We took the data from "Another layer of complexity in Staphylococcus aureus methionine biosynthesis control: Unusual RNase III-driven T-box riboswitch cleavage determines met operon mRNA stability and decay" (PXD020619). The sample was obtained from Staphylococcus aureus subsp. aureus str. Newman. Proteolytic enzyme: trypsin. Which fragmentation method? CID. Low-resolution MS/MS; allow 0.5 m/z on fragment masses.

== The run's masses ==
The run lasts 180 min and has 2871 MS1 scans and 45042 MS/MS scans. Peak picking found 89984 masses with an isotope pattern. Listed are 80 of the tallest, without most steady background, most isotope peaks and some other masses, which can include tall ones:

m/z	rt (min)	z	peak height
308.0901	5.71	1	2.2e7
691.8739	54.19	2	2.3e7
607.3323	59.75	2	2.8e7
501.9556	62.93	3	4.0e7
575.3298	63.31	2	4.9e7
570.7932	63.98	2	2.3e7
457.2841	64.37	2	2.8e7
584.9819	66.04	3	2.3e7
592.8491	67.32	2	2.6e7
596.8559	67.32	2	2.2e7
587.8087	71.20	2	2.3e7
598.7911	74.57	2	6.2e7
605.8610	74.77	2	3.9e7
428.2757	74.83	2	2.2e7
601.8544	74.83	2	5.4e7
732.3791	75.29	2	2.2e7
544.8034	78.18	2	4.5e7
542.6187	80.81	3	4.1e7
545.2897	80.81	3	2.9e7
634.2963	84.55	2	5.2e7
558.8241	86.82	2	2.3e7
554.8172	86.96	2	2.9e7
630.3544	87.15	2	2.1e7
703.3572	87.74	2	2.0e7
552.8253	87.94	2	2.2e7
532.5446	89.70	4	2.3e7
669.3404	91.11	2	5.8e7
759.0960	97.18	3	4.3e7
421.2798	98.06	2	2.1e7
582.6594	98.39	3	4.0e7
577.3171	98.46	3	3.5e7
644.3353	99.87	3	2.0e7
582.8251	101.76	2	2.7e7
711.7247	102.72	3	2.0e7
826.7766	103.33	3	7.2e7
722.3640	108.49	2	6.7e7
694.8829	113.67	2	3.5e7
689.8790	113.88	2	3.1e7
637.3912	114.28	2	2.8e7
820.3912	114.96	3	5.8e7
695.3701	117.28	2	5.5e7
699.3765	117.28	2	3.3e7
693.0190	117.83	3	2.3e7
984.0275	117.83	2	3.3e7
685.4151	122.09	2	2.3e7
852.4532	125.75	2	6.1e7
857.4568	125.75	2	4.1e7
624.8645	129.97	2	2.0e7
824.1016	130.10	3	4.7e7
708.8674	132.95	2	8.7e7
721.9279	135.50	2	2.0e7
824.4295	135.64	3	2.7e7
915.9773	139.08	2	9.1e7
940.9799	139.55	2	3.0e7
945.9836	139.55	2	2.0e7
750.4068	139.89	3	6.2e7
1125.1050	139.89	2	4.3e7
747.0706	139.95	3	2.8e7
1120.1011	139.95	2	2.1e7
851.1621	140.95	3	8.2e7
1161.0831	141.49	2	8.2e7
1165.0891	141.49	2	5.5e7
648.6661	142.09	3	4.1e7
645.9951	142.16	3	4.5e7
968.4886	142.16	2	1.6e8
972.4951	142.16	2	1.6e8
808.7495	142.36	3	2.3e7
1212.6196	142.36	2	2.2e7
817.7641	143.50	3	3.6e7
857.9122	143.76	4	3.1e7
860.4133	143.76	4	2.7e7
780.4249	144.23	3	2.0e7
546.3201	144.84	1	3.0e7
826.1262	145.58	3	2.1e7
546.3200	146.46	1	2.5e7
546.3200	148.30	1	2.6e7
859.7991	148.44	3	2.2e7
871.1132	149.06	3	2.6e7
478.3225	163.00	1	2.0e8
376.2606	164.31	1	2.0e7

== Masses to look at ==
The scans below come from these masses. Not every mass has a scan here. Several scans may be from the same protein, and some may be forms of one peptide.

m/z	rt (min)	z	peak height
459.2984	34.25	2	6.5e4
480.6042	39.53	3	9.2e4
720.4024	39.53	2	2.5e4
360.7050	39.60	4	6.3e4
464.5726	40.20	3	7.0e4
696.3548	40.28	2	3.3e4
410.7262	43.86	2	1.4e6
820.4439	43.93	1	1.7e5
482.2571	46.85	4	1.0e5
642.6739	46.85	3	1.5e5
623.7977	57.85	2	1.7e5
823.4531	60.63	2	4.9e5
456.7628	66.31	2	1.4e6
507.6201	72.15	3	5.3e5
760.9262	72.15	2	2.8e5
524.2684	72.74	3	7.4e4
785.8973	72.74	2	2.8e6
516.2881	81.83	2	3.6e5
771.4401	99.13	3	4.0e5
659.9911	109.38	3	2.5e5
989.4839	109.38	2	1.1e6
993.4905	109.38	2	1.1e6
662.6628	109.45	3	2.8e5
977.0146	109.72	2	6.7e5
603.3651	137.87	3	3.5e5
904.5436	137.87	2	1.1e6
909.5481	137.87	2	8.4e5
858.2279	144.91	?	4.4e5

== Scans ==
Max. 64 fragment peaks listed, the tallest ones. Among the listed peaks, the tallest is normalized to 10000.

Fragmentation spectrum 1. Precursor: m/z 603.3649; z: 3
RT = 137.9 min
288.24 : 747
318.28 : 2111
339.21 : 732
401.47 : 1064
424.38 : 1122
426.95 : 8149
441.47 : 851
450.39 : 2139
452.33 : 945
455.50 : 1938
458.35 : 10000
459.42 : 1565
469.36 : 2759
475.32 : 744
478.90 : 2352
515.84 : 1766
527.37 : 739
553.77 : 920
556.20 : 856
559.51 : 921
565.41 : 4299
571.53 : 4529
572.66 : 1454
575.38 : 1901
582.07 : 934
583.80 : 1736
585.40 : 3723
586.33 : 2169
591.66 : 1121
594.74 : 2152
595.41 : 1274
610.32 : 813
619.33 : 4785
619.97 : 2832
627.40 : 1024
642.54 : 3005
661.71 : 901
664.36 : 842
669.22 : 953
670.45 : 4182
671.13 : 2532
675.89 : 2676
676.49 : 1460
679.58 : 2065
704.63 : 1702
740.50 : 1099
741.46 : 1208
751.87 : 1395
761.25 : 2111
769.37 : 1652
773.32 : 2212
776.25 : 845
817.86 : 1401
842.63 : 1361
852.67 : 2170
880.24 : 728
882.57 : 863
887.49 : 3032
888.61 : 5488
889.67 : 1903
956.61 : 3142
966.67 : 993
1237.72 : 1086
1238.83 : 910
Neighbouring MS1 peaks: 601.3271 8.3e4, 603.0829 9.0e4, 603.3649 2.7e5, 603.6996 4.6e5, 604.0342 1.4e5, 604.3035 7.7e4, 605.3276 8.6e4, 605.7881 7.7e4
Sequences that fit:
* QLNIPIYGGPLALGLIR [very strong, 99%]
From: Ribonuclease J 1 (rnj1, Q99V09)
Assigned peaks:
288.24 : 747 (y2)
318.28 : 2111 (unknown)
339.21 : 732 (b3-NH3)
401.47 : 1064 (y3)
424.38 : 1122 (unknown)
426.95 : 8149 (y8(2+))
441.47 : 851 (unknown)
450.39 : 2139 (b8(2+))
452.33 : 945 (b4-NH3)
455.50 : 1938 (y9(2+))
458.35 : 10000 (y4)
459.42 : 1565 (y4 M+1)
469.36 : 2759 (b4)
475.32 : 744 (unknown)
478.90 : 2352 (b9(2+))
515.84 : 1766 (unknown)
527.37 : 739 (b10(2+))
553.77 : 920 (unknown)
556.20 : 856 (unknown)
559.51 : 921 (unknown)
565.41 : 4299 (y11(2+))
571.53 : 4529 (y5)
572.66 : 1454 (y5 M+1)
575.38 : 1901 (unknown)
582.07 : 934 (unknown)
583.80 : 1736 (unknown)
585.40 : 3723 (unknown)
586.33 : 2169 (unknown)
591.66 : 1121 (unknown)
594.74 : 2152 (unknown)
595.41 : 1274 (unknown)
610.32 : 813 (unknown)
619.33 : 4785 (b12(2+))
619.97 : 2832 (unknown)
627.40 : 1024 (unknown)
642.54 : 3005 (y6)
661.71 : 901 (unknown)
664.36 : 842 (unknown)
669.22 : 953 (unknown)
670.45 : 4182 (y13(2+))
671.13 : 2532 (unknown)
675.89 : 2676 (b13(2+))
676.49 : 1460 (unknown)
679.58 : 2065 (b6)
704.63 : 1702 (b14(2+))
740.50 : 1099 (unknown)
741.46 : 1208 (unknown)
751.87 : 1395 (unknown)
761.25 : 2111 (b15(2+))
769.37 : 1652 (unknown)
773.32 : 2212 (unknown)
776.25 : 845 (unknown)
817.86 : 1401 (b16(2+))
842.63 : 1361 (b7)
852.67 : 2170 (y8)
880.24 : 728 (unknown)
882.57 : 863 (unknown)
887.49 : 3032 (unknown)
888.61 : 5488 (unknown)
889.67 : 1903 (unknown)
956.61 : 3142 (b9)
966.67 : 993 (y10)
1237.72 : 1086 (b12)
1238.83 : 910 (b12 M+1)

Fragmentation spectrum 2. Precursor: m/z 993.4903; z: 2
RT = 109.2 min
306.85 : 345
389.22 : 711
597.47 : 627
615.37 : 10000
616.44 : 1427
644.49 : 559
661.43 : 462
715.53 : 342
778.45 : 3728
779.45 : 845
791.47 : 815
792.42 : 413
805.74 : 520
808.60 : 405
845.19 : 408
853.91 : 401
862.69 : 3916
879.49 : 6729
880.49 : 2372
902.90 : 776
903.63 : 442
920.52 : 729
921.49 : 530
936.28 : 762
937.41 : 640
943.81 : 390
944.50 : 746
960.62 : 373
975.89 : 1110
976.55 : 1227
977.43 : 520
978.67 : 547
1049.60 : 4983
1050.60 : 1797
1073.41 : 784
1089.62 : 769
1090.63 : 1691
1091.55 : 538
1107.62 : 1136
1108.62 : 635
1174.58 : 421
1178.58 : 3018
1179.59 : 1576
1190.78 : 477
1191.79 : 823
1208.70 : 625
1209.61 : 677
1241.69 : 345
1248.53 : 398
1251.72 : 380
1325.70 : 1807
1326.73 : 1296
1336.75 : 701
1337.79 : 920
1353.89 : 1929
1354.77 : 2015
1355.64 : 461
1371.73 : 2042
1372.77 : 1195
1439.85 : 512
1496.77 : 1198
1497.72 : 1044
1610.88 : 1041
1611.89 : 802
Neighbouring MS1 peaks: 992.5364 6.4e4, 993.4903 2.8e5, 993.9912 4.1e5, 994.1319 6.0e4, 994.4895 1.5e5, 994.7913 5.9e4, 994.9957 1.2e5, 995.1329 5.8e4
Sequences that fit:
* VYLNGNFEGITYPESFK[+8.0142] [very strong, 99%]
From: 2,3,4,5-tetrahydropyridine-2,6-dicarboxylate N-acetyltransferase (dapH, Q9EZ10)
Assigned peaks:
306.85 : 345 (unknown)
389.22 : 711 (y3)
597.47 : 627 (y5-H2O)
615.37 : 10000 (y5)
616.44 : 1427 (y5 M+1)
644.49 : 559 (b6-NH3)
661.43 : 462 (b6)
715.53 : 342 (unknown)
778.45 : 3728 (y6)
779.45 : 845 (y6 M+1)
791.47 : 815 (b7-NH3)
792.42 : 413 (b7-NH3 M+1)
805.74 : 520 (unknown)
808.60 : 405 (unknown)
845.19 : 408 (unknown)
853.91 : 401 (unknown)
862.69 : 3916 (y15(2+))
879.49 : 6729 (y7)
880.49 : 2372 (y7 M+1)
902.90 : 776 (unknown)
903.63 : 442 (unknown)
920.52 : 729 (b8-NH3)
921.49 : 530 (b8-NH3 M+1)
936.28 : 762 (unknown)
937.41 : 640 (unknown)
943.81 : 390 (unknown)
944.50 : 746 (unknown)
960.62 : 373 (unknown)
975.89 : 1110 (unknown)
976.55 : 1227 (b9-H2O)
977.43 : 520 (unknown)
978.67 : 547 (unknown)
1049.60 : 4983 (y9)
1050.60 : 1797 (y9 M+1)
1073.41 : 784 (unknown)
1089.62 : 769 (b10-H2O)
1090.63 : 1691 (b10-NH3)
1091.55 : 538 (b10-NH3 M+1)
1107.62 : 1136 (b10)
1108.62 : 635 (b10 M+1)
1174.58 : 421 (unknown)
1178.58 : 3018 (y10)
1179.59 : 1576 (y10 M+1)
1190.78 : 477 (b11-H2O)
1191.79 : 823 (unknown)
1208.70 : 625 (b11)
1209.61 : 677 (unknown)
1241.69 : 345 (unknown)
1248.53 : 398 (unknown)
1251.72 : 380 (unknown)
1325.70 : 1807 (y11)
1326.73 : 1296 (y11 M+1)
1336.75 : 701 (unknown)
1337.79 : 920 (unknown)
1353.89 : 1929 (unknown)
1354.77 : 2015 (b12-NH3)
1355.64 : 461 (b12-NH3 M+1)
1371.73 : 2042 (b12)
1372.77 : 1195 (b12 M+1)
1439.85 : 512 (y12)
1496.77 : 1198 (y13)
1497.72 : 1044 (y13 M+1)
1610.88 : 1041 (y14)
1611.89 : 802 (y14 M+1)

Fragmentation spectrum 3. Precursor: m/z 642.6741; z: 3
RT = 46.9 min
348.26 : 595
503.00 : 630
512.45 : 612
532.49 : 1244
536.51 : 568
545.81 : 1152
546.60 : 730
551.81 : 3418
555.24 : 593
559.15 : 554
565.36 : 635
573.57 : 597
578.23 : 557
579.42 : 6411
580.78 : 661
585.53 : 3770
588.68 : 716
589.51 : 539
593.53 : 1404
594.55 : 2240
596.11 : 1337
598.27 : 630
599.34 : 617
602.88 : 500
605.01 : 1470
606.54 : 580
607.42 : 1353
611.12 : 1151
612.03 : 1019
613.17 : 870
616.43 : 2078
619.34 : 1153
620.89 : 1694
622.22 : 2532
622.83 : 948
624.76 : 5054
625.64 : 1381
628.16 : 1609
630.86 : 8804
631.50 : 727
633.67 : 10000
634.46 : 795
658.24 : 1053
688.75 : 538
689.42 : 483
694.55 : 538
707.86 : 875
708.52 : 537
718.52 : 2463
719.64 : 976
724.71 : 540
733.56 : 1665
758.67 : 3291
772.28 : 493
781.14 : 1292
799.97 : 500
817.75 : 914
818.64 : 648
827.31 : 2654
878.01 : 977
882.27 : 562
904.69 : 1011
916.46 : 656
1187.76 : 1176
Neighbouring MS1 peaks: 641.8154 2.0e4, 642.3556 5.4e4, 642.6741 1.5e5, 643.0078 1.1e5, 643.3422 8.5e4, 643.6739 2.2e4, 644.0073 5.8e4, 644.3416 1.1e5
Sequences that fit:
* ATTHTVKPGESVWAISNK [very strong, 99%]
From: N-acetylmuramoyl-L-alanine amidase sle1 (sle1, P0C1U7)
Assigned peaks:
348.26 : 595 (y3)
503.00 : 630 (unknown)
512.45 : 612 (b5)
532.49 : 1244 (y5)
536.51 : 568 (unknown)
545.81 : 1152 (unknown)
546.60 : 730 (unknown)
551.81 : 3418 (y15(3+))
555.24 : 593 (unknown)
559.15 : 554 (unknown)
565.36 : 635 (unknown)
573.57 : 597 (unknown)
578.23 : 557 (unknown)
579.42 : 6411 (unknown)
580.78 : 661 (unknown)
585.53 : 3770 (y16(3+) or y11-H2O(2+))
588.68 : 716 (unknown)
589.51 : 539 (unknown)
593.53 : 1404 (b6-H2O)
594.55 : 2240 (y11(2+))
596.11 : 1337 (b12-H2O(2+))
598.27 : 630 (unknown)
599.34 : 617 (unknown)
602.88 : 500 (unknown)
605.01 : 1470 (b12(2+))
606.54 : 580 (unknown)
607.42 : 1353 (unknown)
611.12 : 1151 (unknown)
612.03 : 1019 (unknown)
613.17 : 870 (unknown)
616.43 : 2078 (unknown)
619.34 : 1153 (y17(3+))
620.89 : 1694 (unknown)
622.22 : 2532 (unknown)
622.83 : 948 (unknown)
624.76 : 5054 (unknown)
625.64 : 1381 (unknown)
628.16 : 1609 (unknown)
630.86 : 8804 (unknown)
631.50 : 727 (unknown)
633.67 : 10000 (unknown)
634.46 : 795 (unknown)
658.24 : 1053 (unknown)
688.75 : 538 (unknown)
689.42 : 483 (unknown)
694.55 : 538 (unknown)
707.86 : 875 (y13(2+))
708.52 : 537 (unknown)
718.52 : 2463 (y6)
719.64 : 976 (y6 M+1)
724.71 : 540 (unknown)
733.56 : 1665 (b14(2+))
758.67 : 3291 (y14(2+))
772.28 : 493 (unknown)
781.14 : 1292 (b15-H2O(2+))
799.97 : 500 (unknown)
817.75 : 914 (y7)
818.64 : 648 (unknown)
827.31 : 2654 (y15(2+))
878.01 : 977 (unknown)
882.27 : 562 (unknown)
904.69 : 1011 (y8)
916.46 : 656 (unknown)
1187.76 : 1176 (y11)

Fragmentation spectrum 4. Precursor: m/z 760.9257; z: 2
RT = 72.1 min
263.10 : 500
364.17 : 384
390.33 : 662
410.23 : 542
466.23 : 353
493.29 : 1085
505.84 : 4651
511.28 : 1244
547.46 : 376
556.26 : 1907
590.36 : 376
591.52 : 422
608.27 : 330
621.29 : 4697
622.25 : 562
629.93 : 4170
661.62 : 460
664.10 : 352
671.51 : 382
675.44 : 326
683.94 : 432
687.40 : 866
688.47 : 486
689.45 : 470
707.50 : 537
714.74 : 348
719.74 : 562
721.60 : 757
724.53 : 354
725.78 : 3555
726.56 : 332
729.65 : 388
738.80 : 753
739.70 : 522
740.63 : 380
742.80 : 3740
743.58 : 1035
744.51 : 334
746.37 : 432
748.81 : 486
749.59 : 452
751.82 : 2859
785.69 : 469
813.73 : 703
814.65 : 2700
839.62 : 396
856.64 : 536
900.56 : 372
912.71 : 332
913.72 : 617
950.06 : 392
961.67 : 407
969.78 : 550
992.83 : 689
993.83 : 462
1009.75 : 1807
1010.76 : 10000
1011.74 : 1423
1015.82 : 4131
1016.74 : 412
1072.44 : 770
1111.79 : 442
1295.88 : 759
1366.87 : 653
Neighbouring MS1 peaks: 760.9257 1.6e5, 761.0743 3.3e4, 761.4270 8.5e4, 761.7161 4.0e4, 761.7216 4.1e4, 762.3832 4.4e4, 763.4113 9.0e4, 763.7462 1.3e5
Sequences that fit:
* FDFTPVGK[+8.0142]PANIAK[+8.0142] [very strong, 99%]
From: Ribonuclease J 1 (rnj1, Q99V09)
Assigned peaks:
263.10 : 500 (b2)
364.17 : 384 (unknown)
390.33 : 662 (unknown)
410.23 : 542 (b3)
466.23 : 353 (unknown)
493.29 : 1085 (b4-H2O)
505.84 : 4651 (y10(2+))
511.28 : 1244 (b4)
547.46 : 376 (unknown)
556.26 : 1907 (y11(2+))
590.36 : 376 (b5-H2O)
591.52 : 422 (unknown)
608.27 : 330 (b5)
621.29 : 4697 (y12-H2O(2+) or y6)
622.25 : 562 (unknown)
629.93 : 4170 (y12(2+))
661.62 : 460 (unknown)
664.10 : 352 (unknown)
671.51 : 382 (unknown)
675.44 : 326 (unknown)
683.94 : 432 (unknown)
687.40 : 866 (y13(2+))
688.47 : 486 (unknown)
689.45 : 470 (unknown)
707.50 : 537 (b6)
714.74 : 348 (unknown)
719.74 : 562 (unknown)
721.60 : 757 (unknown)
724.53 : 354 (unknown)
725.78 : 3555 (unknown)
726.56 : 332 (unknown)
729.65 : 388 (unknown)
738.80 : 753 (unknown)
739.70 : 522 (unknown)
740.63 : 380 (unknown)
742.80 : 3740 (unknown)
743.58 : 1035 (unknown)
744.51 : 334 (unknown)
746.37 : 432 (b7-H2O)
748.81 : 486 (unknown)
749.59 : 452 (unknown)
751.82 : 2859 (precursor-H2O(2+))
785.69 : 469 (unknown)
813.73 : 703 (unknown)
814.65 : 2700 (y8)
839.62 : 396 (unknown)
856.64 : 536 (unknown)
900.56 : 372 (b8)
912.71 : 332 (unknown)
913.72 : 617 (y9)
950.06 : 392 (unknown)
961.67 : 407 (unknown)
969.78 : 550 (unknown)
992.83 : 689 (unknown)
993.83 : 462 (unknown)
1009.75 : 1807 (unknown)
1010.76 : 10000 (y10)
1011.74 : 1423 (y10 M+1)
1015.82 : 4131 (unknown)
1016.74 : 412 (unknown)
1072.44 : 770 (unknown)
1111.79 : 442 (y11)
1295.88 : 759 (b12)
1366.87 : 653 (b13)

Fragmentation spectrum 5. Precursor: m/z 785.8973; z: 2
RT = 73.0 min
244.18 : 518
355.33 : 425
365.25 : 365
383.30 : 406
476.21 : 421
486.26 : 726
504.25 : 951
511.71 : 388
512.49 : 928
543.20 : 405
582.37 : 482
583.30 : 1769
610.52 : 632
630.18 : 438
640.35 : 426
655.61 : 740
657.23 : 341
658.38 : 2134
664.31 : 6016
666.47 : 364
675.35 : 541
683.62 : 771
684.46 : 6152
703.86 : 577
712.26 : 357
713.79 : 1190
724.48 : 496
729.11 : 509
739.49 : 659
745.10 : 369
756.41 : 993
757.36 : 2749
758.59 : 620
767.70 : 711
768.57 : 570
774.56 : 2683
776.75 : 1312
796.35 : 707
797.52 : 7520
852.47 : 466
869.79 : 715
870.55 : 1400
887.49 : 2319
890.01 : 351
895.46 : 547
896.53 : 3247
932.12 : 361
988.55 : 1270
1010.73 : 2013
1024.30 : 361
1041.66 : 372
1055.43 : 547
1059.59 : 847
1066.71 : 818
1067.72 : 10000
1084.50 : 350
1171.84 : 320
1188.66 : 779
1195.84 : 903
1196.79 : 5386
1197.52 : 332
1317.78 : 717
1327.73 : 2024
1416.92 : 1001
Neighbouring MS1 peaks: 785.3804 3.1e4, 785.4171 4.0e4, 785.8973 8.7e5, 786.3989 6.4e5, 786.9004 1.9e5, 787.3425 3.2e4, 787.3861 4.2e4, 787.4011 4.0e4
Sequences that fit:
* SGVMEGNVITAEEVK[+8.0142] [very strong, 99%]
From: Large ribosomal subunit protein uL10 (rplJ, A6QEJ1)
Assigned peaks:
244.18 : 518 (b3)
355.33 : 425 (unknown)
365.25 : 365 (y3-H2O)
383.30 : 406 (y3)
476.21 : 421 (a5)
486.26 : 726 (b5-H2O)
504.25 : 951 (b5)
511.71 : 388 (unknown)
512.49 : 928 (y4)
543.20 : 405 (unknown)
582.37 : 482 (unknown)
583.30 : 1769 (y5)
610.52 : 632 (unknown)
630.18 : 438 (unknown)
640.35 : 426 (unknown)
655.61 : 740 (unknown)
657.23 : 341 (unknown)
658.38 : 2134 (b7-NH3)
664.31 : 6016 (y12(2+))
666.47 : 364 (y6-H2O)
675.35 : 541 (b7)
683.62 : 771 (unknown)
684.46 : 6152 (y6)
703.86 : 577 (unknown)
712.26 : 357 (unknown)
713.79 : 1190 (y13(2+))
724.48 : 496 (unknown)
729.11 : 509 (unknown)
739.49 : 659 (unknown)
745.10 : 369 (unknown)
756.41 : 993 (b8-H2O)
757.36 : 2749 (b8-NH3)
758.59 : 620 (unknown)
767.70 : 711 (unknown)
768.57 : 570 (unknown)
774.56 : 2683 (b8)
776.75 : 1312 (precursor-H2O(2+))
796.35 : 707 (unknown)
797.52 : 7520 (y7)
852.47 : 466 (unknown)
869.79 : 715 (unknown)
870.55 : 1400 (b9-NH3)
887.49 : 2319 (b9)
890.01 : 351 (unknown)
895.46 : 547 (unknown)
896.53 : 3247 (y8)
932.12 : 361 (unknown)
988.55 : 1270 (b10)
1010.73 : 2013 (y9)
1024.30 : 361 (unknown)
1041.66 : 372 (b11-H2O)
1055.43 : 547 (unknown)
1059.59 : 847 (b11)
1066.71 : 818 (unknown)
1067.72 : 10000 (y10)
1084.50 : 350 (unknown)
1171.84 : 320 (unknown)
1188.66 : 779 (b12)
1195.84 : 903 (unknown)
1196.79 : 5386 (y11)
1197.52 : 332 (unknown)
1317.78 : 717 (b13)
1327.73 : 2024 (y12)
1416.92 : 1001 (b14)

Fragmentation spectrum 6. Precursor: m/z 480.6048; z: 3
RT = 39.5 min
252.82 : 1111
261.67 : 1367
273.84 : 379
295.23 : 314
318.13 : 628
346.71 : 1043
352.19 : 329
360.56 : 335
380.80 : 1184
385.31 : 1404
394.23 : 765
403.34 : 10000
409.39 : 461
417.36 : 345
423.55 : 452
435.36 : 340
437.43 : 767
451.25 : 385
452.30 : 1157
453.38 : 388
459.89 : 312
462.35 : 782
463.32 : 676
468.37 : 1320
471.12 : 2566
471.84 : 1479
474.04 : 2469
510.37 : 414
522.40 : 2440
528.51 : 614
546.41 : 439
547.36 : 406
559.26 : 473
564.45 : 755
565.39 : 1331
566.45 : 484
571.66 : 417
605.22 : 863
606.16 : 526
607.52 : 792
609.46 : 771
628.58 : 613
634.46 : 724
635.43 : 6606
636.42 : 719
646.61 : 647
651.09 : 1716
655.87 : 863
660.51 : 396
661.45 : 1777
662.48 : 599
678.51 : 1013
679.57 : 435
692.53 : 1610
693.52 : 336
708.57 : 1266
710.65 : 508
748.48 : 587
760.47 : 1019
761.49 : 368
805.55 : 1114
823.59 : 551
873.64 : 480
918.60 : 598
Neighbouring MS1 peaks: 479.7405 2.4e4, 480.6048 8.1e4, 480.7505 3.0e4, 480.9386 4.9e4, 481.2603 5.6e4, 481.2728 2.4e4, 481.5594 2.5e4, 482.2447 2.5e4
Sequences that fit:
* R[+10.0083]QPQDIGIHSIR[+10.0083] [very strong, 99%]
From: 4-hydroxy-tetrahydrodipicolinate reductase (dapB, A6QGU7)
Assigned peaks:
252.82 : 1111 (unknown)
261.67 : 1367 (y4(2+))
273.84 : 379 (unknown)
295.23 : 314 (b2)
318.13 : 628 (unknown)
346.71 : 1043 (y6(2+))
352.19 : 329 (unknown)
360.56 : 335 (unknown)
380.80 : 1184 (unknown)
385.31 : 1404 (y3)
394.23 : 765 (unknown)
403.34 : 10000 (y7(2+) or b7(2+))
409.39 : 461 (unknown)
417.36 : 345 (unknown)
423.55 : 452 (unknown)
435.36 : 340 (unknown)
437.43 : 767 (unknown)
451.25 : 385 (unknown)
452.30 : 1157 (unknown)
453.38 : 388 (unknown)
459.89 : 312 (b8(2+))
462.35 : 782 (unknown)
463.32 : 676 (unknown)
468.37 : 1320 (unknown)
471.12 : 2566 (unknown)
471.84 : 1479 (unknown)
474.04 : 2469 (unknown)
510.37 : 414 (unknown)
522.40 : 2440 (y4)
528.51 : 614 (b9(2+))
546.41 : 439 (unknown)
547.36 : 406 (unknown)
559.26 : 473 (unknown)
564.45 : 755 (unknown)
565.39 : 1331 (unknown)
566.45 : 484 (unknown)
571.66 : 417 (unknown)
605.22 : 863 (unknown)
606.16 : 526 (unknown)
607.52 : 792 (unknown)
609.46 : 771 (unknown)
628.58 : 613 (unknown)
634.46 : 724 (unknown)
635.43 : 6606 (y5 or b5)
636.42 : 719 (unknown)
646.61 : 647 (unknown)
651.09 : 1716 (unknown)
655.87 : 863 (unknown)
660.51 : 396 (unknown)
661.45 : 1777 (unknown)
662.48 : 599 (unknown)
678.51 : 1013 (unknown)
679.57 : 435 (unknown)
692.53 : 1610 (y6)
693.52 : 336 (y6 M+1)
708.57 : 1266 (unknown)
710.65 : 508 (unknown)
748.48 : 587 (b6)
760.47 : 1019 (unknown)
761.49 : 368 (unknown)
805.55 : 1114 (y7 or b7)
823.59 : 551 (unknown)
873.64 : 480 (unknown)
918.60 : 598 (b8)

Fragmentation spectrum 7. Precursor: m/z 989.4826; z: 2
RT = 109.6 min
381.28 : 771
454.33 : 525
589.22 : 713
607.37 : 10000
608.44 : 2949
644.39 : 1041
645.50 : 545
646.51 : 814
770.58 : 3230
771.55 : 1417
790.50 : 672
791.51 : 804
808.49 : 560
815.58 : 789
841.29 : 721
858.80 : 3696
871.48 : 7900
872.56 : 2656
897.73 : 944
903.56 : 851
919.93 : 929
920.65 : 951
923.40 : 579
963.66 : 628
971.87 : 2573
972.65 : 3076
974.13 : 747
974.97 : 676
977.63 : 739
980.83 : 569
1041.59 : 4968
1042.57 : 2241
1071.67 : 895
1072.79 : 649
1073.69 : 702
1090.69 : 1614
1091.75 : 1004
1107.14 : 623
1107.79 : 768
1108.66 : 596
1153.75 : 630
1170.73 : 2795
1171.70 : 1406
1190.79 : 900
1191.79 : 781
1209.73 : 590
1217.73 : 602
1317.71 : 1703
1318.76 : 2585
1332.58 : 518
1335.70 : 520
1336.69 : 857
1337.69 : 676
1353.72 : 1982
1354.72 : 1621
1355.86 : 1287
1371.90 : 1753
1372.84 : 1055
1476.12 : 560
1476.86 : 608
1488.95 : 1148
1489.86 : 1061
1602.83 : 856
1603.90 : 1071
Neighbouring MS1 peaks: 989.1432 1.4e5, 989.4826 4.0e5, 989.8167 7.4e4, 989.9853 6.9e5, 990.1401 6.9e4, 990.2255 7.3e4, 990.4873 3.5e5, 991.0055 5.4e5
Against scan 2, the neutral mass is about 8.02 Da lighter. The peaks in common include that scan's b10 and b12. Moved by the same mass: scan 2's y3 to 381.28, y5 to 607.37, y6 to 770.58, y7 to 871.48, y9 to 1041.59.
Sequences that fit:
* VYLNGNFEGITYPESFK [very strong, 99%]
From: 2,3,4,5-tetrahydropyridine-2,6-dicarboxylate N-acetyltransferase (dapH, Q9EZ10)
Assigned peaks:
381.28 : 771 (y3)
454.33 : 525 (unknown)
589.22 : 713 (unknown)
607.37 : 10000 (y5)
608.44 : 2949 (y5 M+1)
644.39 : 1041 (b6-NH3)
645.50 : 545 (b6-NH3 M+1)
646.51 : 814 (unknown)
770.58 : 3230 (y6)
771.55 : 1417 (y6 M+1)
790.50 : 672 (b7-H2O)
791.51 : 804 (b7-NH3)
808.49 : 560 (b7)
815.58 : 789 (unknown)
841.29 : 721 (unknown)
858.80 : 3696 (y15(2+))
871.48 : 7900 (y7)
872.56 : 2656 (y7 M+1)
897.73 : 944 (unknown)
903.56 : 851 (unknown)
919.93 : 929 (unknown)
920.65 : 951 (b8-NH3)
923.40 : 579 (unknown)
963.66 : 628 (unknown)
971.87 : 2573 (unknown)
972.65 : 3076 (unknown)
974.13 : 747 (unknown)
974.97 : 676 (unknown)
977.63 : 739 (b9-NH3)
980.83 : 569 (precursor-H2O(2+))
1041.59 : 4968 (y9)
1042.57 : 2241 (y9 M+1)
1071.67 : 895 (unknown)
1072.79 : 649 (unknown)
1073.69 : 702 (unknown)
1090.69 : 1614 (b10-NH3)
1091.75 : 1004 (b10-NH3 M+1)
1107.14 : 623 (unknown)
1107.79 : 768 (b10)
1108.66 : 596 (b10 M+1)
1153.75 : 630 (y10-NH3)
1170.73 : 2795 (y10)
1171.70 : 1406 (y10 M+1)
1190.79 : 900 (b11-H2O)
1191.79 : 781 (unknown)
1209.73 : 590 (unknown)
1217.73 : 602 (unknown)
1317.71 : 1703 (y11)
1318.76 : 2585 (unknown)
1332.58 : 518 (unknown)
1335.70 : 520 (unknown)
1336.69 : 857 (unknown)
1337.69 : 676 (unknown)
1353.72 : 1982 (b12-H2O)
1354.72 : 1621 (unknown)
1355.86 : 1287 (unknown)
1371.90 : 1753 (b12)
1372.84 : 1055 (b12 M+1)
1476.12 : 560 (unknown)
1476.86 : 608 (unknown)
1488.95 : 1148 (y13)
1489.86 : 1061 (y13 M+1)
1602.83 : 856 (y14)
1603.90 : 1071 (unknown)

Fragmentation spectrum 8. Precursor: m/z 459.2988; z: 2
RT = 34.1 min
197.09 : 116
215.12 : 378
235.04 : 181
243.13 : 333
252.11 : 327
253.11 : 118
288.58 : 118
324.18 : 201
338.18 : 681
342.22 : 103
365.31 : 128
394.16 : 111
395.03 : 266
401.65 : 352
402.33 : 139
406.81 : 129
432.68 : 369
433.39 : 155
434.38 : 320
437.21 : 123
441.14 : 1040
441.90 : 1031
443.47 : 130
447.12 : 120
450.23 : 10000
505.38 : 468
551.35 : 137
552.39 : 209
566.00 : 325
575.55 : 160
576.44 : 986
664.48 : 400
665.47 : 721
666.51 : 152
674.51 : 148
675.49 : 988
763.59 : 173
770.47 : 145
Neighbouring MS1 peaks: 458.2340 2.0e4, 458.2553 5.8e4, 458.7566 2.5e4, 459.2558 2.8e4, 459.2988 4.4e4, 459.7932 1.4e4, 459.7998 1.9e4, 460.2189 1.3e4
Sequences that fit:
* EIVAALR[+10.0083]K[+8.0142] [very strong, 99%]
From: 2,3,4,5-tetrahydropyridine-2,6-dicarboxylate N-acetyltransferase (dapH, Q9EZ10)
Assigned peaks:
197.09 : 116 (unknown)
215.12 : 378 (a2)
235.04 : 181 (unknown)
243.13 : 333 (b2)
252.11 : 327 (unknown)
253.11 : 118 (unknown)
288.58 : 118 (unknown)
324.18 : 201 (b3-H2O)
338.18 : 681 (y6(2+))
342.22 : 103 (unknown)
365.31 : 128 (unknown)
394.16 : 111 (unknown)
395.03 : 266 (y7(2+))
401.65 : 352 (unknown)
402.33 : 139 (unknown)
406.81 : 129 (unknown)
432.68 : 369 (unknown)
433.39 : 155 (unknown)
434.38 : 320 (y3)
437.21 : 123 (unknown)
441.14 : 1040 (unknown)
441.90 : 1031 (unknown)
443.47 : 130 (unknown)
447.12 : 120 (unknown)
450.23 : 10000 (precursor-H2O(2+))
505.38 : 468 (y4)
551.35 : 137 (unknown)
552.39 : 209 (unknown)
566.00 : 325 (unknown)
575.55 : 160 (unknown)
576.44 : 986 (y5)
664.48 : 400 (unknown)
665.47 : 721 (unknown)
666.51 : 152 (unknown)
674.51 : 148 (unknown)
675.49 : 988 (y6)
763.59 : 173 (unknown)
770.47 : 145 (unknown)

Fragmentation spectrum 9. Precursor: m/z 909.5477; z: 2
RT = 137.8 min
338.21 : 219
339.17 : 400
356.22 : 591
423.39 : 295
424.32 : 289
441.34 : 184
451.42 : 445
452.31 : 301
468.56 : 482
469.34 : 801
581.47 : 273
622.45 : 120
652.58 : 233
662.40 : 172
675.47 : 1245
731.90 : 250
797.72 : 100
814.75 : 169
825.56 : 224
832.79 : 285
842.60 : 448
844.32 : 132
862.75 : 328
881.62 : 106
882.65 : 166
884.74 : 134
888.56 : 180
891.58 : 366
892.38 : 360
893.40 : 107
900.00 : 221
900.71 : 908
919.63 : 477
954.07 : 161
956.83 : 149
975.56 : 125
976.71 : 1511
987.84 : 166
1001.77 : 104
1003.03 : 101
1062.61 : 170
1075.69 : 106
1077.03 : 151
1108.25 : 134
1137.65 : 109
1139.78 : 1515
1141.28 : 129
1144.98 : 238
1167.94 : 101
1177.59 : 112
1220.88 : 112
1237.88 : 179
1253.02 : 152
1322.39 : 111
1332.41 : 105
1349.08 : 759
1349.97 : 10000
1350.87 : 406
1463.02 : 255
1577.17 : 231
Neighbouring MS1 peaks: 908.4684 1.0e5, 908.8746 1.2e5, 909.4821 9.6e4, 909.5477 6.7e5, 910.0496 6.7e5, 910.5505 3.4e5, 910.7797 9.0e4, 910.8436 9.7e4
Compared with scan 1, this peptide measures about 10.01 Da heavier. The peaks in common include scan 1's b4 and b7. Shifted by that mass: scan 1's y4 to 468.56, y5 to 581.47, y6 to 652.58, y8 to 862.75, y10 to 976.71.
Sequences that fit:
* QLNIPIYGGPLALGLIR[+10.0083] [very strong, 99%]
From: Ribonuclease J 1 (rnj1, Q99V09)
Assigned peaks:
338.21 : 219 (b3-H2O)
339.17 : 400 (b3-NH3)
356.22 : 591 (b3)
423.39 : 295 (unknown)
424.32 : 289 (unknown)
441.34 : 184 (unknown)
451.42 : 445 (unknown)
452.31 : 301 (unknown)
468.56 : 482 (y4)
469.34 : 801 (b4)
581.47 : 273 (y5)
622.45 : 120 (unknown)
652.58 : 233 (y6)
662.40 : 172 (unknown)
675.47 : 1245 (y13(2+))
731.90 : 250 (y14(2+))
797.72 : 100 (unknown)
814.75 : 169 (unknown)
825.56 : 224 (b7-NH3)
832.79 : 285 (unknown)
842.60 : 448 (b7)
844.32 : 132 (unknown)
862.75 : 328 (y8)
881.62 : 106 (unknown)
882.65 : 166 (unknown)
884.74 : 134 (unknown)
888.56 : 180 (unknown)
891.58 : 366 (unknown)
892.38 : 360 (unknown)
893.40 : 107 (unknown)
900.00 : 221 (unknown)
900.71 : 908 (precursor-H2O(2+))
919.63 : 477 (y9)
954.07 : 161 (unknown)
956.83 : 149 (unknown)
975.56 : 125 (unknown)
976.71 : 1511 (y10)
987.84 : 166 (unknown)
1001.77 : 104 (unknown)
1003.03 : 101 (unknown)
1062.61 : 170 (unknown)
1075.69 : 106 (unknown)
1077.03 : 151 (unknown)
1108.25 : 134 (unknown)
1137.65 : 109 (unknown)
1139.78 : 1515 (y11)
1141.28 : 129 (unknown)
1144.98 : 238 (unknown)
1167.94 : 101 (unknown)
1177.59 : 112 (unknown)
1220.88 : 112 (unknown)
1237.88 : 179 (unknown)
1253.02 : 152 (unknown)
1322.39 : 111 (unknown)
1332.41 : 105 (unknown)
1349.08 : 759 (unknown)
1349.97 : 10000 (y13)
1350.87 : 406 (b13)
1463.02 : 255 (y14)
1577.17 : 231 (y15)

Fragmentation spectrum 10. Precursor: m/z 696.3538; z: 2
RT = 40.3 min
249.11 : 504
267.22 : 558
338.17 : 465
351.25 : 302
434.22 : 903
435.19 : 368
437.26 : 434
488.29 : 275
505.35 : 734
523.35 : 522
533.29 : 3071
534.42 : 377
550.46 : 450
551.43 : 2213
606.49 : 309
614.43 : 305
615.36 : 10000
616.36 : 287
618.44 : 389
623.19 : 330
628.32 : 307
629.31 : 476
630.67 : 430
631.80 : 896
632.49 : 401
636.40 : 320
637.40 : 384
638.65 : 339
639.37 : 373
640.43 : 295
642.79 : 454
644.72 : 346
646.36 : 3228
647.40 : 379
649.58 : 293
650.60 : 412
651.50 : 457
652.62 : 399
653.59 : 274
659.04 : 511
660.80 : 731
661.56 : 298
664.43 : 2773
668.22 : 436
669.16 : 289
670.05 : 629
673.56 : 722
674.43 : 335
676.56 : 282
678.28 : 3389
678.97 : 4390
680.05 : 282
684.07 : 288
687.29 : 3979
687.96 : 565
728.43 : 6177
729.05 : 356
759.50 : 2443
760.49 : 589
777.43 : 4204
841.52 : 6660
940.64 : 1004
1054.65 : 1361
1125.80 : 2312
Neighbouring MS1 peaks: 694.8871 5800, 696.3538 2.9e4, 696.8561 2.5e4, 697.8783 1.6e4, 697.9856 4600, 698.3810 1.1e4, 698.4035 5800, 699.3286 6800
Sequences that fit:
* EHANVILPNNDR [very strong, 99%]
From: Glutamyl endopeptidase (sspA, P0C1U8)
Assigned peaks:
249.11 : 504 (b2-H2O)
267.22 : 558 (b2)
338.17 : 465 (b3)
351.25 : 302 (unknown)
434.22 : 903 (b4-H2O)
435.19 : 368 (unknown)
437.26 : 434 (unknown)
488.29 : 275 (unknown)
505.35 : 734 (unknown)
523.35 : 522 (a5)
533.29 : 3071 (b5-H2O)
534.42 : 377 (unknown)
550.46 : 450 (unknown)
551.43 : 2213 (b5)
606.49 : 309 (unknown)
614.43 : 305 (unknown)
615.36 : 10000 (y5)
616.36 : 287 (y5 M+1)
618.44 : 389 (unknown)
623.19 : 330 (unknown)
628.32 : 307 (unknown)
629.31 : 476 (unknown)
630.67 : 430 (unknown)
631.80 : 896 (y11(2+))
632.49 : 401 (unknown)
636.40 : 320 (a6)
637.40 : 384 (unknown)
638.65 : 339 (unknown)
639.37 : 373 (unknown)
640.43 : 295 (unknown)
642.79 : 454 (unknown)
644.72 : 346 (unknown)
646.36 : 3228 (b6-H2O)
647.40 : 379 (unknown)
649.58 : 293 (unknown)
650.60 : 412 (unknown)
651.50 : 457 (unknown)
652.62 : 399 (unknown)
653.59 : 274 (unknown)
659.04 : 511 (unknown)
660.80 : 731 (unknown)
661.56 : 298 (unknown)
664.43 : 2773 (b6)
668.22 : 436 (unknown)
669.16 : 289 (unknown)
670.05 : 629 (unknown)
673.56 : 722 (unknown)
674.43 : 335 (unknown)
676.56 : 282 (unknown)
678.28 : 3389 (unknown)
678.97 : 4390 (unknown)
680.05 : 282 (unknown)
684.07 : 288 (unknown)
687.29 : 3979 (precursor-H2O(2+))
687.96 : 565 (unknown)
728.43 : 6177 (y6)
729.05 : 356 (unknown)
759.50 : 2443 (b7-H2O)
760.49 : 589 (unknown)
777.43 : 4204 (b7)
841.52 : 6660 (y7)
940.64 : 1004 (y8)
1054.65 : 1361 (y9)
1125.80 : 2312 (y10)

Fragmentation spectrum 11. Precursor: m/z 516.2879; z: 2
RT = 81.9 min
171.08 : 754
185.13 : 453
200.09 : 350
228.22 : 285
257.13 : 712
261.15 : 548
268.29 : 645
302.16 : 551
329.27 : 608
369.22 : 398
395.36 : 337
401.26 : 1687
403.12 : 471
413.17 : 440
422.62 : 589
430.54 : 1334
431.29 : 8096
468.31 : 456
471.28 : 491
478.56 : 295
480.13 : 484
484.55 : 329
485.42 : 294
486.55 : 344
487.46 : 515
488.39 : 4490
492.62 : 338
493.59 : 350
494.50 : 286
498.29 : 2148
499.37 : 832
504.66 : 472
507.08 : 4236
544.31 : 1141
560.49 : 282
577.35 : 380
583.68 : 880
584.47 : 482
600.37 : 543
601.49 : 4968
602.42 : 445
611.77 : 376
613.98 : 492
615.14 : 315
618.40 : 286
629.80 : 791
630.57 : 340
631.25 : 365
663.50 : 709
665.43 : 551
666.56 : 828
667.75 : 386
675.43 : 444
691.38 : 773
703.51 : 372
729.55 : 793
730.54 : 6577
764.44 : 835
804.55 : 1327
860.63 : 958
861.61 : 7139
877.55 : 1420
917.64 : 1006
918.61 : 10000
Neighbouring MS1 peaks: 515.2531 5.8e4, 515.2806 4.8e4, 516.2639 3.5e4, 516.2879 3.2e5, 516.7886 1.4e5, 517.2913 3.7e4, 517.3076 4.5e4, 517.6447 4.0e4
Sequences that fit:
* IGMELGYIK[+8.0142] [very strong, 99%]
From: Ribonuclease J 1 (rnj1, Q99V09)
Assigned peaks:
171.08 : 754 (unknown)
185.13 : 453 (unknown)
200.09 : 350 (unknown)
228.22 : 285 (unknown)
257.13 : 712 (unknown)
261.15 : 548 (unknown)
268.29 : 645 (y2)
302.16 : 551 (b3)
329.27 : 608 (unknown)
369.22 : 398 (unknown)
395.36 : 337 (unknown)
401.26 : 1687 (unknown)
403.12 : 471 (unknown)
413.17 : 440 (unknown)
422.62 : 589 (unknown)
430.54 : 1334 (unknown)
431.29 : 8096 (b4 or y3)
468.31 : 456 (unknown)
471.28 : 491 (unknown)
478.56 : 295 (unknown)
480.13 : 484 (unknown)
484.55 : 329 (unknown)
485.42 : 294 (unknown)
486.55 : 344 (unknown)
487.46 : 515 (unknown)
488.39 : 4490 (y4)
492.62 : 338 (unknown)
493.59 : 350 (unknown)
494.50 : 286 (unknown)
498.29 : 2148 (unknown)
499.37 : 832 (unknown)
504.66 : 472 (unknown)
507.08 : 4236 (precursor-H2O(2+))
544.31 : 1141 (b5)
560.49 : 282 (unknown)
577.35 : 380 (unknown)
583.68 : 880 (unknown)
584.47 : 482 (unknown)
600.37 : 543 (unknown)
601.49 : 4968 (y5)
602.42 : 445 (y5 M+1)
611.77 : 376 (unknown)
613.98 : 492 (unknown)
615.14 : 315 (unknown)
618.40 : 286 (unknown)
629.80 : 791 (unknown)
630.57 : 340 (unknown)
631.25 : 365 (unknown)
663.50 : 709 (unknown)
665.43 : 551 (unknown)
666.56 : 828 (unknown)
667.75 : 386 (unknown)
675.43 : 444 (unknown)
691.38 : 773 (unknown)
703.51 : 372 (unknown)
729.55 : 793 (unknown)
730.54 : 6577 (y6)
764.44 : 835 (b7)
804.55 : 1327 (unknown)
860.63 : 958 (unknown)
861.61 : 7139 (y7)
877.55 : 1420 (b8)
917.64 : 1006 (unknown)
918.61 : 10000 (y8)

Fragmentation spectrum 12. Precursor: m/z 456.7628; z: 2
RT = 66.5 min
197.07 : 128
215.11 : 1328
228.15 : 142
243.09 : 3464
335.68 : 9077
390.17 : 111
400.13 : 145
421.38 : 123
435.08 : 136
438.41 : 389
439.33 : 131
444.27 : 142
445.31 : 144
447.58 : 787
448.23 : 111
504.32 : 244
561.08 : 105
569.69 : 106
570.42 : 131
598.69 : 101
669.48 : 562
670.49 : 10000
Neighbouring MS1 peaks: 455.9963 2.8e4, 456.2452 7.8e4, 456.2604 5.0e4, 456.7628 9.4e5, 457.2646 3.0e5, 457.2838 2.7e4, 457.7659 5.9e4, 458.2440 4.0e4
Sequences that fit:
* IEPGAFIR[+10.0083] [moderate, 70%]
From: 2,3,4,5-tetrahydropyridine-2,6-dicarboxylate N-acetyltransferase (dapH, Q9EZ10), if the peptide is right
Assigned peaks:
197.07 : 128 (unknown)
215.11 : 1328 (a2)
228.15 : 142 (unknown)
243.09 : 3464 (b2)
335.68 : 9077 (y6(2+))
390.17 : 111 (unknown)
400.13 : 145 (unknown)
421.38 : 123 (unknown)
435.08 : 136 (unknown)
438.41 : 389 (unknown)
439.33 : 131 (unknown)
444.27 : 142 (unknown)
445.31 : 144 (unknown)
447.58 : 787 (unknown)
448.23 : 111 (unknown)
504.32 : 244 (unknown)
561.08 : 105 (unknown)
569.69 : 106 (unknown)
570.42 : 131 (unknown)
598.69 : 101 (unknown)
669.48 : 562 (unknown)
670.49 : 10000 (y6)

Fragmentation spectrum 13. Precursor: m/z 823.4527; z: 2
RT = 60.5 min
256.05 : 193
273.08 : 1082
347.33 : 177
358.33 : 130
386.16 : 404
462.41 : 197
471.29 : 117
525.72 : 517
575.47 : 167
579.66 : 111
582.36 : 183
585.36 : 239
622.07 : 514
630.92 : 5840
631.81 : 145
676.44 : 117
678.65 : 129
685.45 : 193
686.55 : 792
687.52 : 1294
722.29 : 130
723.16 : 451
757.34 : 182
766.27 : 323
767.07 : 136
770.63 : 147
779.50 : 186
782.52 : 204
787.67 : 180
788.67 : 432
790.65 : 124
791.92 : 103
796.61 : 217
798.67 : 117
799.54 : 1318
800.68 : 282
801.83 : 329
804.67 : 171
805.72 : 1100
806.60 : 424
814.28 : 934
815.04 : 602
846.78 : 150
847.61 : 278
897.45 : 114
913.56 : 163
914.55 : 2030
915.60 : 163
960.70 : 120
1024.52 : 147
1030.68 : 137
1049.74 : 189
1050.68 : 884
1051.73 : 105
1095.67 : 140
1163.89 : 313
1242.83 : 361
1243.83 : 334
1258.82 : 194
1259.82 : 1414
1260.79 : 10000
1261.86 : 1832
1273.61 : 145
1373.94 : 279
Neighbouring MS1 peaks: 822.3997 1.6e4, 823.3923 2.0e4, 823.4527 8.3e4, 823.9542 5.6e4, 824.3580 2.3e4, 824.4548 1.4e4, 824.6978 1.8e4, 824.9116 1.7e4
Sequences that fit:
* NSAIPLK[+8.0142]DLTNTNAR[+10.0083] [very strong, 99%]
From: 2,3,4,5-tetrahydropyridine-2,6-dicarboxylate N-acetyltransferase (dapH, Q9EZ10)
Assigned peaks:
256.05 : 193 (unknown)
273.08 : 1082 (b3)
347.33 : 177 (unknown)
358.33 : 130 (unknown)
386.16 : 404 (b4)
462.41 : 197 (unknown)
471.29 : 117 (unknown)
525.72 : 517 (unknown)
575.47 : 167 (unknown)
579.66 : 111 (unknown)
582.36 : 183 (unknown)
585.36 : 239 (y5)
622.07 : 514 (y11-H2O(2+))
630.92 : 5840 (y11(2+))
631.81 : 145 (unknown)
676.44 : 117 (unknown)
678.65 : 129 (unknown)
685.45 : 193 (unknown)
686.55 : 792 (y6)
687.52 : 1294 (y12(2+))
722.29 : 130 (unknown)
723.16 : 451 (unknown)
757.34 : 182 (unknown)
766.27 : 323 (unknown)
767.07 : 136 (unknown)
770.63 : 147 (unknown)
779.50 : 186 (unknown)
782.52 : 204 (y7-NH3)
787.67 : 180 (unknown)
788.67 : 432 (unknown)
790.65 : 124 (unknown)
791.92 : 103 (unknown)
796.61 : 217 (unknown)
798.67 : 117 (unknown)
799.54 : 1318 (y7)
800.68 : 282 (y7 M+1)
801.83 : 329 (unknown)
804.67 : 171 (unknown)
805.72 : 1100 (unknown)
806.60 : 424 (unknown)
814.28 : 934 (precursor-H2O(2+))
815.04 : 602 (unknown)
846.78 : 150 (unknown)
847.61 : 278 (b8)
897.45 : 114 (unknown)
913.56 : 163 (unknown)
914.55 : 2030 (y8)
915.60 : 163 (y8 M+1)
960.70 : 120 (unknown)
1024.52 : 147 (unknown)
1030.68 : 137 (unknown)
1049.74 : 189 (unknown)
1050.68 : 884 (y9)
1051.73 : 105 (y9 M+1)
1095.67 : 140 (unknown)
1163.89 : 313 (y10)
1242.83 : 361 (y11-H2O)
1243.83 : 334 (unknown)
1258.82 : 194 (unknown)
1259.82 : 1414 (b12-NH3)
1260.79 : 10000 (y11)
1261.86 : 1832 (y11 M+1)
1273.61 : 145 (unknown)
1373.94 : 279 (unknown)

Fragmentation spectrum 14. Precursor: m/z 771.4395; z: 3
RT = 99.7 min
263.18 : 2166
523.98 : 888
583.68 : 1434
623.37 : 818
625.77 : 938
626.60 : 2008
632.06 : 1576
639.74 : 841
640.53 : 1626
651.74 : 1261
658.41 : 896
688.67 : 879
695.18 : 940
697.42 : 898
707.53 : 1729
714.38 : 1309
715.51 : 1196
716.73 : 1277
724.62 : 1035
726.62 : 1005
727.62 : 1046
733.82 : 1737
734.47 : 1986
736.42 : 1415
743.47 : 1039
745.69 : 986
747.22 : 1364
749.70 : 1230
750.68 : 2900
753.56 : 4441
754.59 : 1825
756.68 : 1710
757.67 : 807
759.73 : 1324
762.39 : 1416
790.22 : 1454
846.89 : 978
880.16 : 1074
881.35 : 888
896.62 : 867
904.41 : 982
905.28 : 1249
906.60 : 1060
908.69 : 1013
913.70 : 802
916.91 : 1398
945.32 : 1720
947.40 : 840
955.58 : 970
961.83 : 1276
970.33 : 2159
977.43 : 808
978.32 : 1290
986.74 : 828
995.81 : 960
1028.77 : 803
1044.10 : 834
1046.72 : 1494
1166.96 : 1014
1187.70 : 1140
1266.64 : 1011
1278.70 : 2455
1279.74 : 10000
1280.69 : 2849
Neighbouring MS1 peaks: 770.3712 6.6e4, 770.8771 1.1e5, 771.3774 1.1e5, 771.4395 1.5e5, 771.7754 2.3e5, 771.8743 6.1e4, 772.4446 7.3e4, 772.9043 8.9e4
Sequences that fit:
* GAIVAAGAIVTQDVPAGAVVAGTPAK[+8.0142] [moderate, 70%]
From: 2,3,4,5-tetrahydropyridine-2,6-dicarboxylate N-acetyltransferase (dapH, Q9EZ10), if the peptide is right
Assigned peaks:
263.18 : 2166 (unknown)
523.98 : 888 (y12(2+))
583.68 : 1434 (unknown)
623.37 : 818 (unknown)
625.77 : 938 (unknown)
626.60 : 2008 (unknown)
632.06 : 1576 (unknown)
639.74 : 841 (unknown)
640.53 : 1626 (unknown)
651.74 : 1261 (unknown)
658.41 : 896 (unknown)
688.67 : 879 (unknown)
695.18 : 940 (y15(2+))
697.42 : 898 (unknown)
707.53 : 1729 (unknown)
714.38 : 1309 (unknown)
715.51 : 1196 (unknown)
716.73 : 1277 (unknown)
724.62 : 1035 (b9)
726.62 : 1005 (unknown)
727.62 : 1046 (unknown)
733.82 : 1737 (unknown)
734.47 : 1986 (unknown)
736.42 : 1415 (unknown)
743.47 : 1039 (unknown)
745.69 : 986 (y16(2+))
747.22 : 1364 (unknown)
749.70 : 1230 (unknown)
750.68 : 2900 (unknown)
753.56 : 4441 (unknown)
754.59 : 1825 (unknown)
756.68 : 1710 (unknown)
757.67 : 807 (unknown)
759.73 : 1324 (unknown)
762.39 : 1416 (unknown)
790.22 : 1454 (unknown)
846.89 : 978 (unknown)
880.16 : 1074 (unknown)
881.35 : 888 (unknown)
896.62 : 867 (unknown)
904.41 : 982 (unknown)
905.28 : 1249 (unknown)
906.60 : 1060 (b11-H2O or y20-H2O(2+))
908.69 : 1013 (unknown)
913.70 : 802 (unknown)
916.91 : 1398 (unknown)
945.32 : 1720 (b22(2+))
947.40 : 840 (unknown)
955.58 : 970 (unknown)
961.83 : 1276 (unknown)
970.33 : 2159 (unknown)
977.43 : 808 (unknown)
978.32 : 1290 (unknown)
986.74 : 828 (y22(2+) or b23-H2O(2+))
995.81 : 960 (b23(2+))
1028.77 : 803 (unknown)
1044.10 : 834 (b24(2+))
1046.72 : 1494 (y12)
1166.96 : 1014 (unknown)
1187.70 : 1140 (unknown)
1266.64 : 1011 (b14)
1278.70 : 2455 (unknown)
1279.74 : 10000 (unknown)
1280.69 : 2849 (unknown)

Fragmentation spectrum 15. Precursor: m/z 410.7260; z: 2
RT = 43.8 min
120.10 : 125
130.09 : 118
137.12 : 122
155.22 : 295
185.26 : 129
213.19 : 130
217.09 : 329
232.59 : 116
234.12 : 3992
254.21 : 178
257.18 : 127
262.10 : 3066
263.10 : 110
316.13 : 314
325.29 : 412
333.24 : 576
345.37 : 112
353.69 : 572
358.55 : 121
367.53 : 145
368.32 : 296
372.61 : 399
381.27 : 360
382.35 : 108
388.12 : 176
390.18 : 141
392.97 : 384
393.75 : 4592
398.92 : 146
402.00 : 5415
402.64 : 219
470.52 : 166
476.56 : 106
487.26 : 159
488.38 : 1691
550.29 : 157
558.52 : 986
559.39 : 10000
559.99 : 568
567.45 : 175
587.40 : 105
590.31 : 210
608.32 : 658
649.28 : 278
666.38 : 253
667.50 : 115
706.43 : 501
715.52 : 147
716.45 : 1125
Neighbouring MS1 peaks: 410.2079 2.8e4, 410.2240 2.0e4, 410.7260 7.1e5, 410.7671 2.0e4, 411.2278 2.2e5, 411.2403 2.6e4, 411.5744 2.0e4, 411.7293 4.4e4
Sequences that fit:
* NFAYAVK[+8.0142] [very strong, 99%]
From: Large ribosomal subunit protein uL10 (rplJ, A6QEJ1)
Assigned peaks:
120.10 : 125 (unknown)
130.09 : 118 (unknown)
137.12 : 122 (unknown)
155.22 : 295 (y1)
185.26 : 129 (unknown)
213.19 : 130 (unknown)
217.09 : 329 (unknown)
232.59 : 116 (unknown)
234.12 : 3992 (a2)
254.21 : 178 (unknown)
257.18 : 127 (unknown)
262.10 : 3066 (b2)
263.10 : 110 (unknown)
316.13 : 314 (b3-NH3)
325.29 : 412 (y3)
333.24 : 576 (b3)
345.37 : 112 (unknown)
353.69 : 572 (y6(2+))
358.55 : 121 (unknown)
367.53 : 145 (unknown)
368.32 : 296 (unknown)
372.61 : 399 (unknown)
381.27 : 360 (unknown)
382.35 : 108 (unknown)
388.12 : 176 (unknown)
390.18 : 141 (unknown)
392.97 : 384 (unknown)
393.75 : 4592 (unknown)
398.92 : 146 (unknown)
402.00 : 5415 (precursor-H2O(2+))
402.64 : 219 (unknown)
470.52 : 166 (unknown)
476.56 : 106 (unknown)
487.26 : 159 (unknown)
488.38 : 1691 (y4)
550.29 : 157 (unknown)
558.52 : 986 (unknown)
559.39 : 10000 (y5)
559.99 : 568 (unknown)
567.45 : 175 (unknown)
587.40 : 105 (unknown)
590.31 : 210 (unknown)
608.32 : 658 (unknown)
649.28 : 278 (b6-NH3)
666.38 : 253 (b6)
667.50 : 115 (b6 M+1)
706.43 : 501 (y6)
715.52 : 147 (unknown)
716.45 : 1125 (unknown)

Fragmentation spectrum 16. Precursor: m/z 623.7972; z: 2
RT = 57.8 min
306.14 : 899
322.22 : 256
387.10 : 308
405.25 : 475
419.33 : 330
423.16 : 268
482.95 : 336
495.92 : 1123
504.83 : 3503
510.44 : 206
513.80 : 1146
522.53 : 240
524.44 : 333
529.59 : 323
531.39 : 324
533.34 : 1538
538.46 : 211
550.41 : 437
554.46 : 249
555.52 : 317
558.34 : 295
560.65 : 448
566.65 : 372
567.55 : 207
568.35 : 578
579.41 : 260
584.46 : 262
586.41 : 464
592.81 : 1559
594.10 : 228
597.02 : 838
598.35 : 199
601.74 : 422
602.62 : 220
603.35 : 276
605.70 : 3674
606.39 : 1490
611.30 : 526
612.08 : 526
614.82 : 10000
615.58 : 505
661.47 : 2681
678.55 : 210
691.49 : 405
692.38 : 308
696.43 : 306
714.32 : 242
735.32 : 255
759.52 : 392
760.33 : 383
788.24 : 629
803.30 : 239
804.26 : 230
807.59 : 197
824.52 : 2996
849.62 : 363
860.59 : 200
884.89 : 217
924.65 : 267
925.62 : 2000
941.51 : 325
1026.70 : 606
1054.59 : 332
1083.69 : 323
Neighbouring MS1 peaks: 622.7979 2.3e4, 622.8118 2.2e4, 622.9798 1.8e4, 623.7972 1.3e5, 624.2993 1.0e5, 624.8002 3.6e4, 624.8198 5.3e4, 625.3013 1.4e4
Sequences that fit:
* YGTTYQNIMR [very strong, 99%]
From: N-acetylmuramoyl-L-alanine amidase sle1 (sle1, P0C1U7)
Assigned peaks:
306.14 : 899 (y2)
322.22 : 256 (b3)
387.10 : 308 (unknown)
405.25 : 475 (b4-H2O)
419.33 : 330 (y3)
423.16 : 268 (b4)
482.95 : 336 (unknown)
495.92 : 1123 (unknown)
504.83 : 3503 (y8-H2O(2+))
510.44 : 206 (unknown)
513.80 : 1146 (y8(2+))
522.53 : 240 (unknown)
524.44 : 333 (unknown)
529.59 : 323 (unknown)
531.39 : 324 (unknown)
533.34 : 1538 (y4)
538.46 : 211 (unknown)
550.41 : 437 (unknown)
554.46 : 249 (unknown)
555.52 : 317 (unknown)
558.34 : 295 (unknown)
560.65 : 448 (unknown)
566.65 : 372 (unknown)
567.55 : 207 (unknown)
568.35 : 578 (b5-H2O)
579.41 : 260 (unknown)
584.46 : 262 (unknown)
586.41 : 464 (b5)
592.81 : 1559 (unknown)
594.10 : 228 (unknown)
597.02 : 838 (unknown)
598.35 : 199 (unknown)
601.74 : 422 (unknown)
602.62 : 220 (unknown)
603.35 : 276 (unknown)
605.70 : 3674 (unknown)
606.39 : 1490 (unknown)
611.30 : 526 (unknown)
612.08 : 526 (unknown)
614.82 : 10000 (precursor-H2O(2+))
615.58 : 505 (unknown)
661.47 : 2681 (y5)
678.55 : 210 (unknown)
691.49 : 405 (unknown)
692.38 : 308 (unknown)
696.43 : 306 (b6-H2O)
714.32 : 242 (b6)
735.32 : 255 (unknown)
759.52 : 392 (unknown)
760.33 : 383 (unknown)
788.24 : 629 (unknown)
803.30 : 239 (unknown)
804.26 : 230 (unknown)
807.59 : 197 (y6-NH3)
824.52 : 2996 (y6)
849.62 : 363 (unknown)
860.59 : 200 (unknown)
884.89 : 217 (unknown)
924.65 : 267 (unknown)
925.62 : 2000 (y7)
941.51 : 325 (b8)
1026.70 : 606 (y8)
1054.59 : 332 (b9-H2O)
1083.69 : 323 (y9)

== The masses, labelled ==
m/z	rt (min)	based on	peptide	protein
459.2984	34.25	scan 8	EIVAALR[+10.0083]K[+8.0142]	dapH
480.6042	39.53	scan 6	R[+10.0083]QPQDIGIHSIR[+10.0083]	dapB
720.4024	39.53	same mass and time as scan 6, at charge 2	R[+10.0083]QPQDIGIHSIR[+10.0083]	dapB
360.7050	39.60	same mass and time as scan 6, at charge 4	R[+10.0083]QPQDIGIHSIR[+10.0083]	dapB
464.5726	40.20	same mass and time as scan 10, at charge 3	EHANVILPNNDR	sspA
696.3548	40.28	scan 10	EHANVILPNNDR	sspA
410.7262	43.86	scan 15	NFAYAVK[+8.0142]	rplJ
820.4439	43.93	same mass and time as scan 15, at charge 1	NFAYAVK[+8.0142]	rplJ
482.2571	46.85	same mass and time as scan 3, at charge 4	ATTHTVKPGESVWAISNK	sle1
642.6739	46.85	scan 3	ATTHTVKPGESVWAISNK	sle1
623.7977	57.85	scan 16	YGTTYQNIMR	sle1
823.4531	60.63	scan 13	NSAIPLK[+8.0142]DLTNTNAR[+10.0083]	dapH
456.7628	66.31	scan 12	IEPGAFIR[+10.0083] (uncertain)	dapH, if the peptide is right
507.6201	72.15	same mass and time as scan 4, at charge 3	FDFTPVGK[+8.0142]PANIAK[+8.0142]	rnj1
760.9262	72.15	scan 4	FDFTPVGK[+8.0142]PANIAK[+8.0142]	rnj1
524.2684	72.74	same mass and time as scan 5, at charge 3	SGVMEGNVITAEEVK[+8.0142]	rplJ
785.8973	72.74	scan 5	SGVMEGNVITAEEVK[+8.0142]	rplJ
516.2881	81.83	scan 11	IGMELGYIK[+8.0142]	rnj1
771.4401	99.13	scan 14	GAIVAAGAIVTQDVPAGAVVAGTPAK[+8.0142] (uncertain)	dapH, if the peptide is right
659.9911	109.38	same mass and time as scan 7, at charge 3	VYLNGNFEGITYPESFK	dapH
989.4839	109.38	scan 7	VYLNGNFEGITYPESFK	dapH
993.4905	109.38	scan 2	VYLNGNFEGITYPESFK[+8.0142]	dapH
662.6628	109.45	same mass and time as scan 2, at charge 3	VYLNGNFEGITYPESFK[+8.0142]	dapH
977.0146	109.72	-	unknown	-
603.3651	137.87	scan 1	QLNIPIYGGPLALGLIR	rnj1
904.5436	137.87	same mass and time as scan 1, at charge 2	QLNIPIYGGPLALGLIR	rnj1
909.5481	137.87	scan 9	QLNIPIYGGPLALGLIR[+10.0083]	rnj1
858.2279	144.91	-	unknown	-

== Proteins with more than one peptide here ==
- Scans 1, 4, 9 and 11: 3 peptides of Ribonuclease J 1 (rnj1, Q99V09). These scans cover residues 89-105, 167-180 and 265-273 of its 565 residues.
- Scans 2, 7, 8 and 13: 3 peptides of 2,3,4,5-tetrahydropyridine-2,6-dicarboxylate N-acetyltransferase (dapH, Q9EZ10). These scans cover residues 25-41, 80-94 and 229-236 of its 239 residues. Scans 12 and 14 may belong here too.
- Scans 3 and 16: 2 peptides of N-acetylmuramoyl-L-alanine amidase sle1 (sle1, P0C1U7). These scans cover residues 26-43 and 108-117 of its 334 residues.
- Scans 5 and 15: 2 peptides of Large ribosomal subunit protein uL10 (rplJ, A6QEJ1). These scans cover residues 110-124 and 149-155 of its 166 residues.